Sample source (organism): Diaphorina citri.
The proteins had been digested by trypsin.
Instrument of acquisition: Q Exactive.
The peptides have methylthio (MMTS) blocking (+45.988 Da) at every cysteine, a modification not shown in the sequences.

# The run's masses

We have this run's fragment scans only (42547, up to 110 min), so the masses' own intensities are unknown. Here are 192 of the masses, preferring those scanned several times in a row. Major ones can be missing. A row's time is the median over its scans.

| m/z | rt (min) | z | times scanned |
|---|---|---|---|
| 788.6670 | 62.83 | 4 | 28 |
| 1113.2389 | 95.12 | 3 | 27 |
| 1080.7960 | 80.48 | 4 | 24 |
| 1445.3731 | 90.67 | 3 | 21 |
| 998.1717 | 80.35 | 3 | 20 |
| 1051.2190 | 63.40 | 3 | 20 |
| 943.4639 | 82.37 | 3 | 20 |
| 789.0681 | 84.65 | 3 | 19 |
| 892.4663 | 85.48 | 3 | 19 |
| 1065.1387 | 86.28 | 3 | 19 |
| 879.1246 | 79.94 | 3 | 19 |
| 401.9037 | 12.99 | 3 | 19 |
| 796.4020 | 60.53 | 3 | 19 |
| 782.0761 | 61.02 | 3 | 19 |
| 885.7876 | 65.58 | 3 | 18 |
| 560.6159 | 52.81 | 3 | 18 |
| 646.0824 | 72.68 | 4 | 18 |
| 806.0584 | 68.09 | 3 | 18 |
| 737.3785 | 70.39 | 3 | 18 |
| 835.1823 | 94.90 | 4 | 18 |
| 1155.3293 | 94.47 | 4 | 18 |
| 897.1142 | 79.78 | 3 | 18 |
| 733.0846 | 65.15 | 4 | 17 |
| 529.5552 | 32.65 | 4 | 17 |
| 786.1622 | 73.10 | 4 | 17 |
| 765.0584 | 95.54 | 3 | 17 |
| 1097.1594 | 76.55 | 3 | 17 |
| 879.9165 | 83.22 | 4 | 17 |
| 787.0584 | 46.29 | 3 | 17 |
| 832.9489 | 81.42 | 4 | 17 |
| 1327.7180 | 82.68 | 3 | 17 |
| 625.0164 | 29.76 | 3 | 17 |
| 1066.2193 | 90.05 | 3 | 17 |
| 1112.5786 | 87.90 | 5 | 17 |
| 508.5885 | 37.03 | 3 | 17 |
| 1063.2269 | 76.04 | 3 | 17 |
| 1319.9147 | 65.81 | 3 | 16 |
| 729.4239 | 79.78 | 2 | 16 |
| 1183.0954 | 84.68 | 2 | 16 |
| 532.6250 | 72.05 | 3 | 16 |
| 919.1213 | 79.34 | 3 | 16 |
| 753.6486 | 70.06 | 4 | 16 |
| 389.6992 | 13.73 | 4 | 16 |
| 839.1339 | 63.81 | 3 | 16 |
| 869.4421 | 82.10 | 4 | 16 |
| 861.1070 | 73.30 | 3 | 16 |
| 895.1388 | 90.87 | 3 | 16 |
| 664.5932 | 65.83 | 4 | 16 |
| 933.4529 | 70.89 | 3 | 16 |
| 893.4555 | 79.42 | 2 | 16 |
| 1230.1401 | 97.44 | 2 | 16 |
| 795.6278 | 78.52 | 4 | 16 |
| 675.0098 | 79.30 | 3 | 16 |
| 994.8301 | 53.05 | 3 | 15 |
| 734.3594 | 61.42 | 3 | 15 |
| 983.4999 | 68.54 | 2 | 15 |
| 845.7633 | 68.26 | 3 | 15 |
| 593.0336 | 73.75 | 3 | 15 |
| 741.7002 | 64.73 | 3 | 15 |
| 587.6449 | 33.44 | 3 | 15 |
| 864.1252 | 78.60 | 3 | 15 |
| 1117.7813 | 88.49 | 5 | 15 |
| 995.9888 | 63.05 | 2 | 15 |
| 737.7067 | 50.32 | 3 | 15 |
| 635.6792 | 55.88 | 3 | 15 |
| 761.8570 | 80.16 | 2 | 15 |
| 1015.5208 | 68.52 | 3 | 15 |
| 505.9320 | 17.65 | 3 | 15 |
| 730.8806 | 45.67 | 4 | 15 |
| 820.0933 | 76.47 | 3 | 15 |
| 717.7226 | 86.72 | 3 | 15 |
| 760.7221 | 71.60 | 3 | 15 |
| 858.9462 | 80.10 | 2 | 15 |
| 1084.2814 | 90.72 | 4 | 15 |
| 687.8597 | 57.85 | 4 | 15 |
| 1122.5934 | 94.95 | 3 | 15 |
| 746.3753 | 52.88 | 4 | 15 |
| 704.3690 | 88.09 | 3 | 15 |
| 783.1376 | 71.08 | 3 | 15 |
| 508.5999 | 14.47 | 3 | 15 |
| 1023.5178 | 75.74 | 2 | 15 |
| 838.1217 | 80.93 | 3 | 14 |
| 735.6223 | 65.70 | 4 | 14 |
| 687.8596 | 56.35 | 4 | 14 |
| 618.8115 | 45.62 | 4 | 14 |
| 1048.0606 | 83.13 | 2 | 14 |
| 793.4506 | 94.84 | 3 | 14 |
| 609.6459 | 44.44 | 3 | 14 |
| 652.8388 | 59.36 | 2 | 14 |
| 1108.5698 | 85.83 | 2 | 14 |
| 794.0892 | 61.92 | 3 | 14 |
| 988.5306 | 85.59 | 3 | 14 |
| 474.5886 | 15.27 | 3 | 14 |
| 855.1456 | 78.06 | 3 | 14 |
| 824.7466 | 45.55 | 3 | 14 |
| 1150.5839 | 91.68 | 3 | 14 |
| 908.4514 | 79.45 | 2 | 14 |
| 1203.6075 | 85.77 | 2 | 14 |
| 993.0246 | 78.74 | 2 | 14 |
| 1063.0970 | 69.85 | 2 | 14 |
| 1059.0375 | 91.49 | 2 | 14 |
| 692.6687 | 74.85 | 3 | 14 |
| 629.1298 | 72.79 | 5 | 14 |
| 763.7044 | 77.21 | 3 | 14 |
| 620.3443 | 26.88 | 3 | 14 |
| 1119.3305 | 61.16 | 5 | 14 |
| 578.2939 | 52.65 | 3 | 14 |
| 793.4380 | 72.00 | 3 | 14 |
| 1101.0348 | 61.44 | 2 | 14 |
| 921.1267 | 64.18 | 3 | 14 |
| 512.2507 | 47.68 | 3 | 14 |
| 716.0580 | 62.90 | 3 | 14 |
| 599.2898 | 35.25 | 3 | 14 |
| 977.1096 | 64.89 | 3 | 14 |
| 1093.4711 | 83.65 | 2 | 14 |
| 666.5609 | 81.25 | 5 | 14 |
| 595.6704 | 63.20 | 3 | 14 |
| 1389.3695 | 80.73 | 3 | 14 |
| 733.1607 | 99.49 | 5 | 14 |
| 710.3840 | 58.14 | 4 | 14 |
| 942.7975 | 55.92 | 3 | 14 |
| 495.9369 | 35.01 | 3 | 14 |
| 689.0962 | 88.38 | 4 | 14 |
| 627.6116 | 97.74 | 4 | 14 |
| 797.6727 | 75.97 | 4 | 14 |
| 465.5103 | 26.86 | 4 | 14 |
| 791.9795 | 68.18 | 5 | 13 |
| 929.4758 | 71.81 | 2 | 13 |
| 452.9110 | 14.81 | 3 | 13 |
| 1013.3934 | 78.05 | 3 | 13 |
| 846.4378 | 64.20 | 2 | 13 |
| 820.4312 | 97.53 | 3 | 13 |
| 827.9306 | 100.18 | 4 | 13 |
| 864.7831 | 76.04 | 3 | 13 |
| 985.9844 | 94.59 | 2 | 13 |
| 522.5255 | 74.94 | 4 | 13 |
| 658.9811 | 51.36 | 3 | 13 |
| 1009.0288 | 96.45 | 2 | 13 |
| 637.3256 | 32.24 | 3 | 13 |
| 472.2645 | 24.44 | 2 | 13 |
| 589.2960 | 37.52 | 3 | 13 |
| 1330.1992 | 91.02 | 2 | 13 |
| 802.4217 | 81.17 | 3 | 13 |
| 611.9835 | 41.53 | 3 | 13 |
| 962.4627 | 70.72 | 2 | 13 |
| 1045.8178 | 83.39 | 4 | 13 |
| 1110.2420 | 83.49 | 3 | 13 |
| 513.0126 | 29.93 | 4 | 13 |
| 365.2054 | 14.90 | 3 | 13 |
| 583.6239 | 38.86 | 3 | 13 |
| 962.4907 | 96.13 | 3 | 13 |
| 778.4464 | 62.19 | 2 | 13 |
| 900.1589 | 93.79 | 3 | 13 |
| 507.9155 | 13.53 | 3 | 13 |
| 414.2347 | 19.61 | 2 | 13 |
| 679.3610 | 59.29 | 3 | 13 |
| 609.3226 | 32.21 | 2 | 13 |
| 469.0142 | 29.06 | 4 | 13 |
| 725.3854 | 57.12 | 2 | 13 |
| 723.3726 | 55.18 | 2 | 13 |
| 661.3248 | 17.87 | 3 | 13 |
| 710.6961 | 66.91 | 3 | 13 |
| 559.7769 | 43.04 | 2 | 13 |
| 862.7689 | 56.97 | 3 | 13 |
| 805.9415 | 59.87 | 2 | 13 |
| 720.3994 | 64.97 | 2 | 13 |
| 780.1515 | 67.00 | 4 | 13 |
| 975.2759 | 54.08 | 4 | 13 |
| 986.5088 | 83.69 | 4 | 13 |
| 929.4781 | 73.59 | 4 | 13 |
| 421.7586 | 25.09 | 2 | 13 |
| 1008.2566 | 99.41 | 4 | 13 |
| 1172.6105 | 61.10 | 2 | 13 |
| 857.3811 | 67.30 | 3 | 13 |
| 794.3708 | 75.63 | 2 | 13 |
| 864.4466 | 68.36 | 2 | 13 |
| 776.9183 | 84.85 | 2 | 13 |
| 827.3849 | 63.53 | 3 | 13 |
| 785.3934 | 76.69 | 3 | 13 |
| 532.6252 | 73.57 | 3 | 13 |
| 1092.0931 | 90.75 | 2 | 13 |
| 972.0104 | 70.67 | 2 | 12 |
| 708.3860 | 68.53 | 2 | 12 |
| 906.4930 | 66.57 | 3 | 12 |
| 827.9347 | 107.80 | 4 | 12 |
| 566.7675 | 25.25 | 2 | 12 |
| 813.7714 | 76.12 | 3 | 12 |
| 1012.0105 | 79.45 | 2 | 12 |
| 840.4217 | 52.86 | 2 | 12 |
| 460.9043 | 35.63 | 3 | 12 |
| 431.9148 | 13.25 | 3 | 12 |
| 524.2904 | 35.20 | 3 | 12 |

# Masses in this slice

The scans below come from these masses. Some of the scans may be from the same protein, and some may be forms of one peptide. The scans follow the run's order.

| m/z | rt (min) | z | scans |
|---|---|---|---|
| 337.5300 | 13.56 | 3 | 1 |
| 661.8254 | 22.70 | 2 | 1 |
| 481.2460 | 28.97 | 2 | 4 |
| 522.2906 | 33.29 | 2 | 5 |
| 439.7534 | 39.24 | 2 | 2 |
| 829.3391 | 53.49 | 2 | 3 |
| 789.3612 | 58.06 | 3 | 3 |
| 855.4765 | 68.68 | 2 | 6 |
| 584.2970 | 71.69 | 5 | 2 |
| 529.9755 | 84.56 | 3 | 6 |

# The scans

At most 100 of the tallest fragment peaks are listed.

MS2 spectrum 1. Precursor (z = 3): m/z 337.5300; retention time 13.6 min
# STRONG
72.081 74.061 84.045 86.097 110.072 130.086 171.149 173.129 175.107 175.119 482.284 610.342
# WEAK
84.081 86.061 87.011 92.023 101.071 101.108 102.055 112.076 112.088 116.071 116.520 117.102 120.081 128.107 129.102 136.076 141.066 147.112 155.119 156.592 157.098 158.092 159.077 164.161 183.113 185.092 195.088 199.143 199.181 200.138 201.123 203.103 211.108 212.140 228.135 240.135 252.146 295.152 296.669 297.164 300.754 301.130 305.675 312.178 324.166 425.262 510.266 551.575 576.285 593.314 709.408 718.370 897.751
Marked peaks: y1 +R (175.119); y2 +H (312.178); y2++ (156.592); y3 +I (425.262); y4 +G (482.284); y5 +Q (610.342); y5++ (305.675); y6 +V (709.408); b2 +TT (203.103); y1-NH3 (158.092); y2-NH3 (295.152); y5-NH3 (593.314); y5-NH3++ (297.164); b2-H2O (185.092); a1 (74.061); a2 (175.107); internal VV-CO (171.149); internal TV-CO (173.129); internal TV-H2O (183.113); internal VV (199.143); internal VQ-CO (200.138); internal TV (201.123); internal VQ (228.135); Imm-V (72.081); Imm-Q-NH3 (84.045); Imm-L/I (86.097); Imm-Q (101.071); Imm-H (110.072); Imm-R-NH3 (112.088)
Best candidate: TTVVQGIHR
Posterior probability: 0.99
Protein: Vitellogenin receptor-like (LOC103505826, A0A3Q0IR92)

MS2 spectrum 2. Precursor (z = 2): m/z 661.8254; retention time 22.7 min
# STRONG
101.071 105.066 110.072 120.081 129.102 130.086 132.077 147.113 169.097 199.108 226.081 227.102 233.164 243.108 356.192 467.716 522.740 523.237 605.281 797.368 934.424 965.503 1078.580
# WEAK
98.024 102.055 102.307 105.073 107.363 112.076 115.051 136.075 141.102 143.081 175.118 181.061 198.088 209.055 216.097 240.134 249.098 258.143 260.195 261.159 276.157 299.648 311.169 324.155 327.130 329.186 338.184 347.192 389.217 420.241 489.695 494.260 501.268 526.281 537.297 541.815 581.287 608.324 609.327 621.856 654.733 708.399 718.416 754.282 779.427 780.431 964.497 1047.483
Marked peaks: y1 +K (147.113); y2 +E (276.157); y3 +A (347.192); y4 +F (494.260); y5 +S (581.287); y7 +SE (797.368); y8 +H (934.424); y8++ (467.716); y10++ +FQ (605.281); b2 +LF (261.159); b3 +Q (389.217); b4 +H (526.281); b9 (1047.483); y1-H2O (129.102); y1-NH3 (130.086); y2-H2O (258.143); y3-H2O (329.186); y9-H2O++ (522.740); y9-NH3++ (523.237); a2 (233.164); Imm-Q (101.071); Imm-E (102.055); Imm-H (110.072); Imm-F (120.081)
Best candidate: LFQHSESFAEK
Posterior probability: 0.99
Protein: Serpin-Z1C isoform X11 (LOC103518206, A0A1S3DHG4)

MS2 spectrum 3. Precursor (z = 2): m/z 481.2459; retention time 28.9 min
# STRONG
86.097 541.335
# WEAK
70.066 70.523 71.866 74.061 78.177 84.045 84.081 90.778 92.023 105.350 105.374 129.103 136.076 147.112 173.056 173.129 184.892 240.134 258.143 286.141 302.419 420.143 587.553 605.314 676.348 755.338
Marked peaks: y1 +K (147.112); y5 (605.314); y6 +A (676.348); b2 +DG (173.056); b3 +L (286.141); y1-H2O (129.103); a3 (258.143); Imm-E-H2O (84.045); Imm-K-NH3 (84.081); Imm-L/I (86.097)
Best candidate: DGLASLEEK
Posterior probability: 0.98
Protein: Serpin-Z1C isoform X11 (LOC103518206, A0A1S3DHG4)

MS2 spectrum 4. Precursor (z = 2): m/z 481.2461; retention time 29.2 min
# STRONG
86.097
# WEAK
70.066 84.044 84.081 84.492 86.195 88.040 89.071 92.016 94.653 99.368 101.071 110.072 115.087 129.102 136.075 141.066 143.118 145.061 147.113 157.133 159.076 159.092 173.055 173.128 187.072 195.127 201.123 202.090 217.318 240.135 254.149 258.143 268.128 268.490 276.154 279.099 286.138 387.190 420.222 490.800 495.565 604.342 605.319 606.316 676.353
Same precursor as scan 3 and at about the same time. Shared peaks include that scan's b2, b3, y1, y5 and y6.
Marked peaks: y1 +K (147.113); y2 +E (276.154); y5 +SLE (605.319); y6 +A (676.353); b2 +DG (173.055); b3 +L (286.138); y1-H2O (129.102); y3-H2O (387.190); b3-H2O (268.128); a1 (88.040); a2 (145.061); a3 (258.143); internal AS-H2O (141.066); internal AS (159.076); internal SL-CO (173.128); internal SL (201.123); Imm-E-H2O (84.044); Imm-K-NH3 (84.081); Imm-L/I (86.097)
Best candidate: DGLASLEEK
Posterior probability: 0.98
Protein: Serpin-Z1C isoform X11 (LOC103518206, A0A1S3DHG4)

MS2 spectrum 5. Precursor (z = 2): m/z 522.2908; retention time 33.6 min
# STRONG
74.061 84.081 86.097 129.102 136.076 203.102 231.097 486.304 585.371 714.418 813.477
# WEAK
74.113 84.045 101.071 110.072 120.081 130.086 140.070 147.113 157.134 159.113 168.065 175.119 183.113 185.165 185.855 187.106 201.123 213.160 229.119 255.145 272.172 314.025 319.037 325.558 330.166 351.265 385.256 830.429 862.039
Marked peaks: y1 +R (175.119); y2 +P (272.172); y3 +L (385.256); y4 +T (486.304); y5 +V (585.371); y6 +E (714.418); y7 +V (813.477); b2 +TE (231.097); b3 +V (330.166); y2-NH3 (255.145); a1 (74.061); a2 (203.102); internal VT-H2O (183.113); internal VT (201.123); internal EV (229.119); Imm-E-H2O (84.045); Imm-L/I (86.097)
Best candidate: TEVEVTLPR
Posterior probability: 0.99
Protein: Serpin-Z1C isoform X11 (LOC103518206, A0A1S3DHG4)

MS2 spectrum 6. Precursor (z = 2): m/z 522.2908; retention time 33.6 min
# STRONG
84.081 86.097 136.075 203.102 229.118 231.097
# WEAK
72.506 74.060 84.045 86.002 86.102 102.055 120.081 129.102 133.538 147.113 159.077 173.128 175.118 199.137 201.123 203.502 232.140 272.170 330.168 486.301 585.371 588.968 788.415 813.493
Same precursor as scan 5 and at about the same time. Recurring here: that scan's b2, b3, y1, y2, y4 and y5.
Marked peaks: y1 +R (175.118); y2 +P (272.170); y4 +TL (486.301); y5 +V (585.371); b2 +TE (231.097); b3 +V (330.168); a1 (74.060); a2 (203.102); internal VT-CO (173.128); internal VT (201.123); internal EV (229.118); Imm-E-H2O (84.045); Imm-L/I (86.097); Imm-E (102.055)
Best candidate: TEVEVTLPR
Posterior probability: 0.99
Protein: Serpin-Z1C isoform X11 (LOC103518206, A0A1S3DHG4)

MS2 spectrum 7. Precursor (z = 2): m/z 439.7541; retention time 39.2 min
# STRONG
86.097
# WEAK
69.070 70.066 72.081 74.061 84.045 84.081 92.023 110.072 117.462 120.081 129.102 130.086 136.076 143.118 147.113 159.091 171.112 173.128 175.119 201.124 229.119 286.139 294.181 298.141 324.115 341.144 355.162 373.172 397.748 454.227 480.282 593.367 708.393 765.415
Marked peaks: y1 +K (147.113); y2 +F (294.181); y4 +SV (480.282); y5 +I (593.367); y6 +D (708.393); y7 +G (765.415); b2 +IG (171.112); b3 +D (286.139); y1-H2O (129.102); y1-NH3 (130.086); a2 (143.118); internal IS-CO (173.128); internal IS (201.124); internal DI (229.119); internal GDIS (373.172); Imm-V (72.081); Imm-K-NH3 (84.081); Imm-L/I (86.097); Imm-F (120.081)
Best candidate: IGDISVFK
Posterior probability: 0.99
Protein: Vitellogenin receptor-like (LOC103505826, A0A3Q0IR92)

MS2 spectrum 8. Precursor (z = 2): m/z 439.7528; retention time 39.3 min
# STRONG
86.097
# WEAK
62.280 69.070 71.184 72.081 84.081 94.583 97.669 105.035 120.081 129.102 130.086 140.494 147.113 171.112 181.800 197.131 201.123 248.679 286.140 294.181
Same precursor as scan 7 and at about the same time. The peaks in common include that scan's b2, b3, y1 and y2.
Marked peaks: y1 +K (147.113); y2 +F (294.181); b2 +IG (171.112); b3 +D (286.140); y1-H2O (129.102); y1-NH3 (130.086); internal IS (201.123); Imm-V (72.081); Imm-K-NH3 (84.081); Imm-L/I (86.097); Imm-F (120.081)
Best candidate: IGDISVFK
Posterior probability: 0.90
Protein: Vitellogenin receptor-like (LOC103505826, A0A3Q0IR92)

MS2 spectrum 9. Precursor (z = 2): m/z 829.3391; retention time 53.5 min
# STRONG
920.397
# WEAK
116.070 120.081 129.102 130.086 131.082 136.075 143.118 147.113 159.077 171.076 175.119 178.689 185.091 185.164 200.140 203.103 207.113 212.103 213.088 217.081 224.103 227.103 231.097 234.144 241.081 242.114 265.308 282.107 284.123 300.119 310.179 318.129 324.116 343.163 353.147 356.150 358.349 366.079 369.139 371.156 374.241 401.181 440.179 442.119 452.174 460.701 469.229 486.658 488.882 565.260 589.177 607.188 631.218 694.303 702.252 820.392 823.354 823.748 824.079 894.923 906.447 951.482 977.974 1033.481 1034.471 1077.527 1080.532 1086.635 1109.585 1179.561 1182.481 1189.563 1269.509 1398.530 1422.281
Marked peaks: y1 +R (175.119); y2 +C (324.116); y3 +Q (452.174); y4 +I (565.260); y5 +E (694.303); y6 +E (823.354); y7 +P (920.397); y7++ (460.701); y8 +L (1033.481); y9 +C (1182.481); y10 +S (1269.509); b2 +AS (159.077); b3-H2O (242.114); b4-H2O (371.156); b6-H2O (607.188); a2 (131.082); internal TE-CO (203.103); internal TE-H2O (213.088); internal ES (217.081); internal PE (227.103); internal TE (231.097); internal STE-H2O (300.119); internal STE (318.129); internal ESC (366.079); internal LPEE (469.229)
Best candidate: ASTESCLPEEIQCR
Posterior probability: 0.99
Protein: Vitellogenin receptor-like (LOC103505826, A0A3Q0IR92)

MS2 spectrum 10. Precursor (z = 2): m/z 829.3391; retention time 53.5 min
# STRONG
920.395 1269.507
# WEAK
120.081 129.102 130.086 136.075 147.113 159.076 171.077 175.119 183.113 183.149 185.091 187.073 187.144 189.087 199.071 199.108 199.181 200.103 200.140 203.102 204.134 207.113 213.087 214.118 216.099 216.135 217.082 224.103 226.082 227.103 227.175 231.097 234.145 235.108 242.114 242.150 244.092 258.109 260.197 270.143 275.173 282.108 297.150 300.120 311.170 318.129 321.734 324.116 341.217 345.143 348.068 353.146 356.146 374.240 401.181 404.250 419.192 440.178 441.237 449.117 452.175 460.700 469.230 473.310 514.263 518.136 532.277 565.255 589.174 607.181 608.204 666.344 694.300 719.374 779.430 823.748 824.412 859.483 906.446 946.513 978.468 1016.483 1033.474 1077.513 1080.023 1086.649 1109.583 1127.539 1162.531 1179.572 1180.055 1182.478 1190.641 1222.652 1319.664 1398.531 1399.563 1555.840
Same precursor as scan 9 and at about the same time. Shared peaks include scan 9's y3, y4, y5, y7, y7++, y8, y9 and y10.
Marked peaks: y1 +R (175.119); y2 +C (324.116); y3 +Q (452.175); y4 +I (565.255); y5 +E (694.300); y7 +PE (920.395); y7++ (460.700); y8 +L (1033.474); y9 +C (1182.478); y10 +S (1269.507); b2 +AS (159.076); b3-H2O (242.114); b6-H2O (607.181); internal STE-H2O (300.120); internal STE (318.129); internal PEE (356.146); internal LPEE (469.230)
Best candidate: ASTESCLPEEIQCR
Posterior probability: 0.99
Protein: Vitellogenin receptor-like (LOC103505826, A0A3Q0IR92)

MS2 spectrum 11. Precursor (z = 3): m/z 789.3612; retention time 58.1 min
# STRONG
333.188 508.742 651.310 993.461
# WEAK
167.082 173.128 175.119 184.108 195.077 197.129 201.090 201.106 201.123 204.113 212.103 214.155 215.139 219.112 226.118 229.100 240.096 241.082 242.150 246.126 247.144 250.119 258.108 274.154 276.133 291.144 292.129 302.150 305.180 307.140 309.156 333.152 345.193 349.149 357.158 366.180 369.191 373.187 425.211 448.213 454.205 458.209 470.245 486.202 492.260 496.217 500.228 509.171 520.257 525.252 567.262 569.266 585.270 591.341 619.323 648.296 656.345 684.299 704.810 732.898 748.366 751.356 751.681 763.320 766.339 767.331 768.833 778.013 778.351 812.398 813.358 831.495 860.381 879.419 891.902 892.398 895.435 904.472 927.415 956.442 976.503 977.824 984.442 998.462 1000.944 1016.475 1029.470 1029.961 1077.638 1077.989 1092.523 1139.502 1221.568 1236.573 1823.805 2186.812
Marked peaks: y1 +R (175.119); y3 +SA (333.188); y4 +D (448.213); y6 +AE (648.296); y7 +D (763.320); y9 +PR (1016.475); y9++ (508.742); y13++ (768.833); y15++ +FV (891.902); y16++ +A (927.415); y17++ +F (1000.944); y18++ +G (1029.470); y19++ +P (1077.989); b2 +NP (212.103); b3 +P (309.156); b4 +G (366.180); y9-H2O (998.462); y9-NH3++ (500.228); b2-NH3 (195.077); b3-H2O (291.144); b3-NH3 (292.129); b4-NH3 (349.149); b5-NH3 (496.217); b6-NH3 (567.262); a2 (184.108); internal FA (219.112); internal FV (247.144); internal GFA (276.133); internal PGF (302.150); internal DPR (369.191); internal PGFA (373.187); internal PGFAF (520.257); internal PRDAE (569.266); internal PGFAFV (619.323); internal PRDAED (684.299); y15++ iso1 (892.398)
Best candidate: NPPGFAFVEFEDPRDAEDSAR
Posterior probability: 0.99
Protein: RNA-binding protein 1 (LOC103521630, A0A1S3DNA9)

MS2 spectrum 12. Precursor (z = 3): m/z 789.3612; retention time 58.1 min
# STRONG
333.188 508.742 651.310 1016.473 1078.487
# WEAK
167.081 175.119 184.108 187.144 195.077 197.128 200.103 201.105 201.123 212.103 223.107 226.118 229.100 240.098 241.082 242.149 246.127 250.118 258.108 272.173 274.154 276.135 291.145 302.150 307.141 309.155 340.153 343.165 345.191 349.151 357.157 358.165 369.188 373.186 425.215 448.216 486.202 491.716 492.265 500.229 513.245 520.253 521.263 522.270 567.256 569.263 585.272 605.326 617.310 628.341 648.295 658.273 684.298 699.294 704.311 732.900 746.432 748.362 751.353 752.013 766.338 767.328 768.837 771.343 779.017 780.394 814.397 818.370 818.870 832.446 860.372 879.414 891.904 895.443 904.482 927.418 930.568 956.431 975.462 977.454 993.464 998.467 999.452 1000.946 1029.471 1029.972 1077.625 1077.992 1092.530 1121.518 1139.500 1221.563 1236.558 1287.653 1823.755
Same precursor as scan 11 and at about the same time. The peaks in common include scan 11's y9, y9++, y13++, y15++, y16++, y17++, y18++ and y19++.
Marked peaks: y1 +R (175.119); y3 +SA (333.188); y4 +D (448.216); y6 +AE (648.295); y9 +PRD (1016.473); y9++ (508.742); y12++ +FED (704.311); y13++ +E (768.837); y14++ +V (818.370); y15++ +F (891.904); y16++ +A (927.418); y17++ +F (1000.946); y18++ +G (1029.471); y19++ +P (1077.992); b2 +NP (212.103); b3 +P (309.155); b5 +GF (513.245); y9-H2O (998.467); y9-NH3 (999.452); y9-NH3++ (500.229); b2-NH3 (195.077); b3-H2O (291.145); b4-NH3 (349.151); b6-NH3 (567.256); a2 (184.108); internal GFA (276.135); internal PGF (302.150); internal DPR (369.188); internal PGFA (373.186); internal PGFAF (520.253); internal PPGFAF (617.310); internal PRDAED (684.298); y14++ iso1 (818.870); y19++ iso1 (1078.487)
Best candidate: NPPGFAFVEFEDPRDAEDSAR
Posterior probability: 0.99
Protein: RNA-binding protein 1 (LOC103521630, A0A1S3DNA9)

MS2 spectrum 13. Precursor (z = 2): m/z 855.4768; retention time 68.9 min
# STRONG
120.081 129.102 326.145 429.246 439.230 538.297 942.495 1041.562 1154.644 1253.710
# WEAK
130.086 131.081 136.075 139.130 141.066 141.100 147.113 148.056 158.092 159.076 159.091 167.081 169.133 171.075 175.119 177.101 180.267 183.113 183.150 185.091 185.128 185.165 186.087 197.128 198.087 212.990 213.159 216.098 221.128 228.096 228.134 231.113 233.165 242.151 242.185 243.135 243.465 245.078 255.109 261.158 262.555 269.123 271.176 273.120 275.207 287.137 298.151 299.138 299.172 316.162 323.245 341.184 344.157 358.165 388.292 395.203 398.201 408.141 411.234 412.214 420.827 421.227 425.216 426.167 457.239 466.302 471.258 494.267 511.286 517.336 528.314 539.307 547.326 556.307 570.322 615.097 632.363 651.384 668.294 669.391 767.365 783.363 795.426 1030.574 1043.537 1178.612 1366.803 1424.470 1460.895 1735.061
Marked peaks: y1 +K (147.113); y2 +K (275.207); b2 +VQ (228.134); b5 +LNT (556.307); b6 +I (669.391); y1-H2O (129.102); y1-NH3 (130.086); b5-H2O (538.297); b6-H2O (651.384); a5 (528.314); internal QLNT (457.239); Imm-F (120.081); Imm-Y (136.075)
Best candidate: VQLNTINFRDYAKK
Posterior probability: 0.45
Protein: Baculoviral IAP repeat-containing protein 5 (LOC103516527, A0A1S3DDT0), if the peptide is right

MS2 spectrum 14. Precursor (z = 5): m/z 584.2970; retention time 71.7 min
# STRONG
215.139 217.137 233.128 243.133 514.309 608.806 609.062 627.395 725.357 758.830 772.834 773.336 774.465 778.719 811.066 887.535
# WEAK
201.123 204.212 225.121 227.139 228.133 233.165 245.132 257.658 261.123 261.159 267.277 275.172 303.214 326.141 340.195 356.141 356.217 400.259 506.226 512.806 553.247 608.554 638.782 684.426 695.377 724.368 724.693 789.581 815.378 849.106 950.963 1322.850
Marked peaks: y2 +KR (303.214); y4 +PN (514.309); y4++ (257.658); y5 +L (627.395); y6 +F (774.465); y8++ +HI (512.806); y11++ +FSM (695.377); y18+++ (724.368); y19+++ +Y (778.719); y20+++ +P (811.066); b2 +ML (245.132); a2 (217.137); internal LE-CO (215.139); internal PY-CO (233.128); internal IF-CO (233.165); internal LE (243.133); internal PY (261.123); internal IF (261.159); internal PNK (340.195); internal SMH (356.141); internal LEL (356.217)
Best candidate: MLELPYGSKDEQHFSMHIFLPNKR
Posterior probability: 0.90
Protein: Serpin-Z1C isoform X11 (LOC103518206, A0A1S3DHG4)

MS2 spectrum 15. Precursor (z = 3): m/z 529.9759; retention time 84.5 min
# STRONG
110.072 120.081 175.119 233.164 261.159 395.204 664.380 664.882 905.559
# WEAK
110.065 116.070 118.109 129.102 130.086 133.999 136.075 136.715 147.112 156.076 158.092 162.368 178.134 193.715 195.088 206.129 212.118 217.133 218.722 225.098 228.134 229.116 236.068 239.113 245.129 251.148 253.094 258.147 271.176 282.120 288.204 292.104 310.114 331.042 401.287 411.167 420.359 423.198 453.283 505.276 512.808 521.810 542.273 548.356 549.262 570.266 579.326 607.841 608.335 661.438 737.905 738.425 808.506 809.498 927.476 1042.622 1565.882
Marked peaks: y1 +R (175.119); y2 +I (288.204); y3 +L (401.287); y4 +F (548.356); y5 +L (661.438); y6 +F (808.506); y7 +P (905.559); y7++ (453.283); y8 +H (1042.622); y8++ (521.810); y9++ +D (579.326); y10++ +G (607.841); y11++ +L (664.380); y12++ +F (737.905); b2 +LF (261.159); b8 (927.476); y1-NH3 (158.092); y2-NH3 (271.176); a2 (233.164); internal PF-CO (217.133); internal DH-CO (225.098); internal PF (245.129); internal DH (253.094); internal GDH (310.114); internal LGDH (423.198); Imm-H (110.072); Imm-F (120.081); y11++ iso1 (664.882)
Best candidate: LFLGDHPFLFLIR
Posterior probability: 0.99
Protein: Serpin-Z1C isoform X11 (LOC103518206, A0A1S3DHG4)

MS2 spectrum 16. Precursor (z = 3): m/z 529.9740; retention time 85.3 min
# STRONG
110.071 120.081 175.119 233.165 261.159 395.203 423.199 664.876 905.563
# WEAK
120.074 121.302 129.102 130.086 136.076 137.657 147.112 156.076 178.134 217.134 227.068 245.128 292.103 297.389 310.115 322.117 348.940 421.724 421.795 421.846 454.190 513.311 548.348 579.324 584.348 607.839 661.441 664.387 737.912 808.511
The same precursor as scan 15. The peaks in common include that scan's y4, y5, y6, y7, y9++, y10++, y11++ and y12++.
Marked peaks: y1 +R (175.119); y4 +FLI (548.348); y5 +L (661.441); y6 +F (808.511); y7 +P (905.563); y9++ +DH (579.324); y10++ +G (607.839); y11++ +L (664.387); y12++ +F (737.912); b2 +LF (261.159); a2 (233.165); internal PF-CO (217.134); internal PF (245.128); internal GDH (310.115); internal LGDH (423.199); Imm-H (110.071); Imm-F (120.081)
Best candidate: LFLGDHPFLFLIR
Posterior probability: 0.99
Protein: Serpin-Z1C isoform X11 (LOC103518206, A0A1S3DHG4)

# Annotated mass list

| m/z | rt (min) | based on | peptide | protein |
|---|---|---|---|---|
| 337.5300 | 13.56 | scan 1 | TTVVQGIHR | Vitellogenin receptor-like (A0A3Q0IR92) |
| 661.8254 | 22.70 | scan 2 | LFQHSESFAEK | Serpin-Z1C isoform X11 (A0A1S3DHG4) |
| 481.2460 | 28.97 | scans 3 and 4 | DGLASLEEK | Serpin-Z1C isoform X11 (A0A1S3DHG4) |
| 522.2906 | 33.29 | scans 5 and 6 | TEVEVTLPR | Serpin-Z1C isoform X11 (A0A1S3DHG4) |
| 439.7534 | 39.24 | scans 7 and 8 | IGDISVFK | Vitellogenin receptor-like (A0A3Q0IR92) |
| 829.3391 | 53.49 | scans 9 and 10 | ASTESCLPEEIQCR | Vitellogenin receptor-like (A0A3Q0IR92) |
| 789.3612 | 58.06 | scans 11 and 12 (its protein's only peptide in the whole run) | NPPGFAFVEFEDPRDAEDSAR | RNA-binding protein 1 (A0A1S3DNA9) (rests on one peptide) |
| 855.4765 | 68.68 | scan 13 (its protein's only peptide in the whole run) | VQLNTINFRDYAKK (only a guess) | Baculoviral IAP repeat-containing protein 5 (A0A1S3DDT0), if the peptide is right (rests on one peptide) |
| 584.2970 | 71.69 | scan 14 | MLELPYGSKDEQHFSMHIFLPNKR | Serpin-Z1C isoform X11 (A0A1S3DHG4) |
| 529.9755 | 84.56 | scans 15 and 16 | LFLGDHPFLFLIR | Serpin-Z1C isoform X11 (A0A1S3DHG4) |

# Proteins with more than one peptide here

- Scans 1, 7, 8, 9 and 10: 3 peptides of Vitellogenin receptor-like (LOC103505826, A0A3Q0IR92). These scans cover residues 10-18, 57-64 and 74-87 of its 270 residues.
- Scans 2, 3, 4, 5, 6, 14, 15 and 16: 5 peptides of Serpin-Z1C isoform X11 (LOC103518206, A0A1S3DHG4). These scans cover residues 198-241, 252-260 and 337-349 of its 365 residues.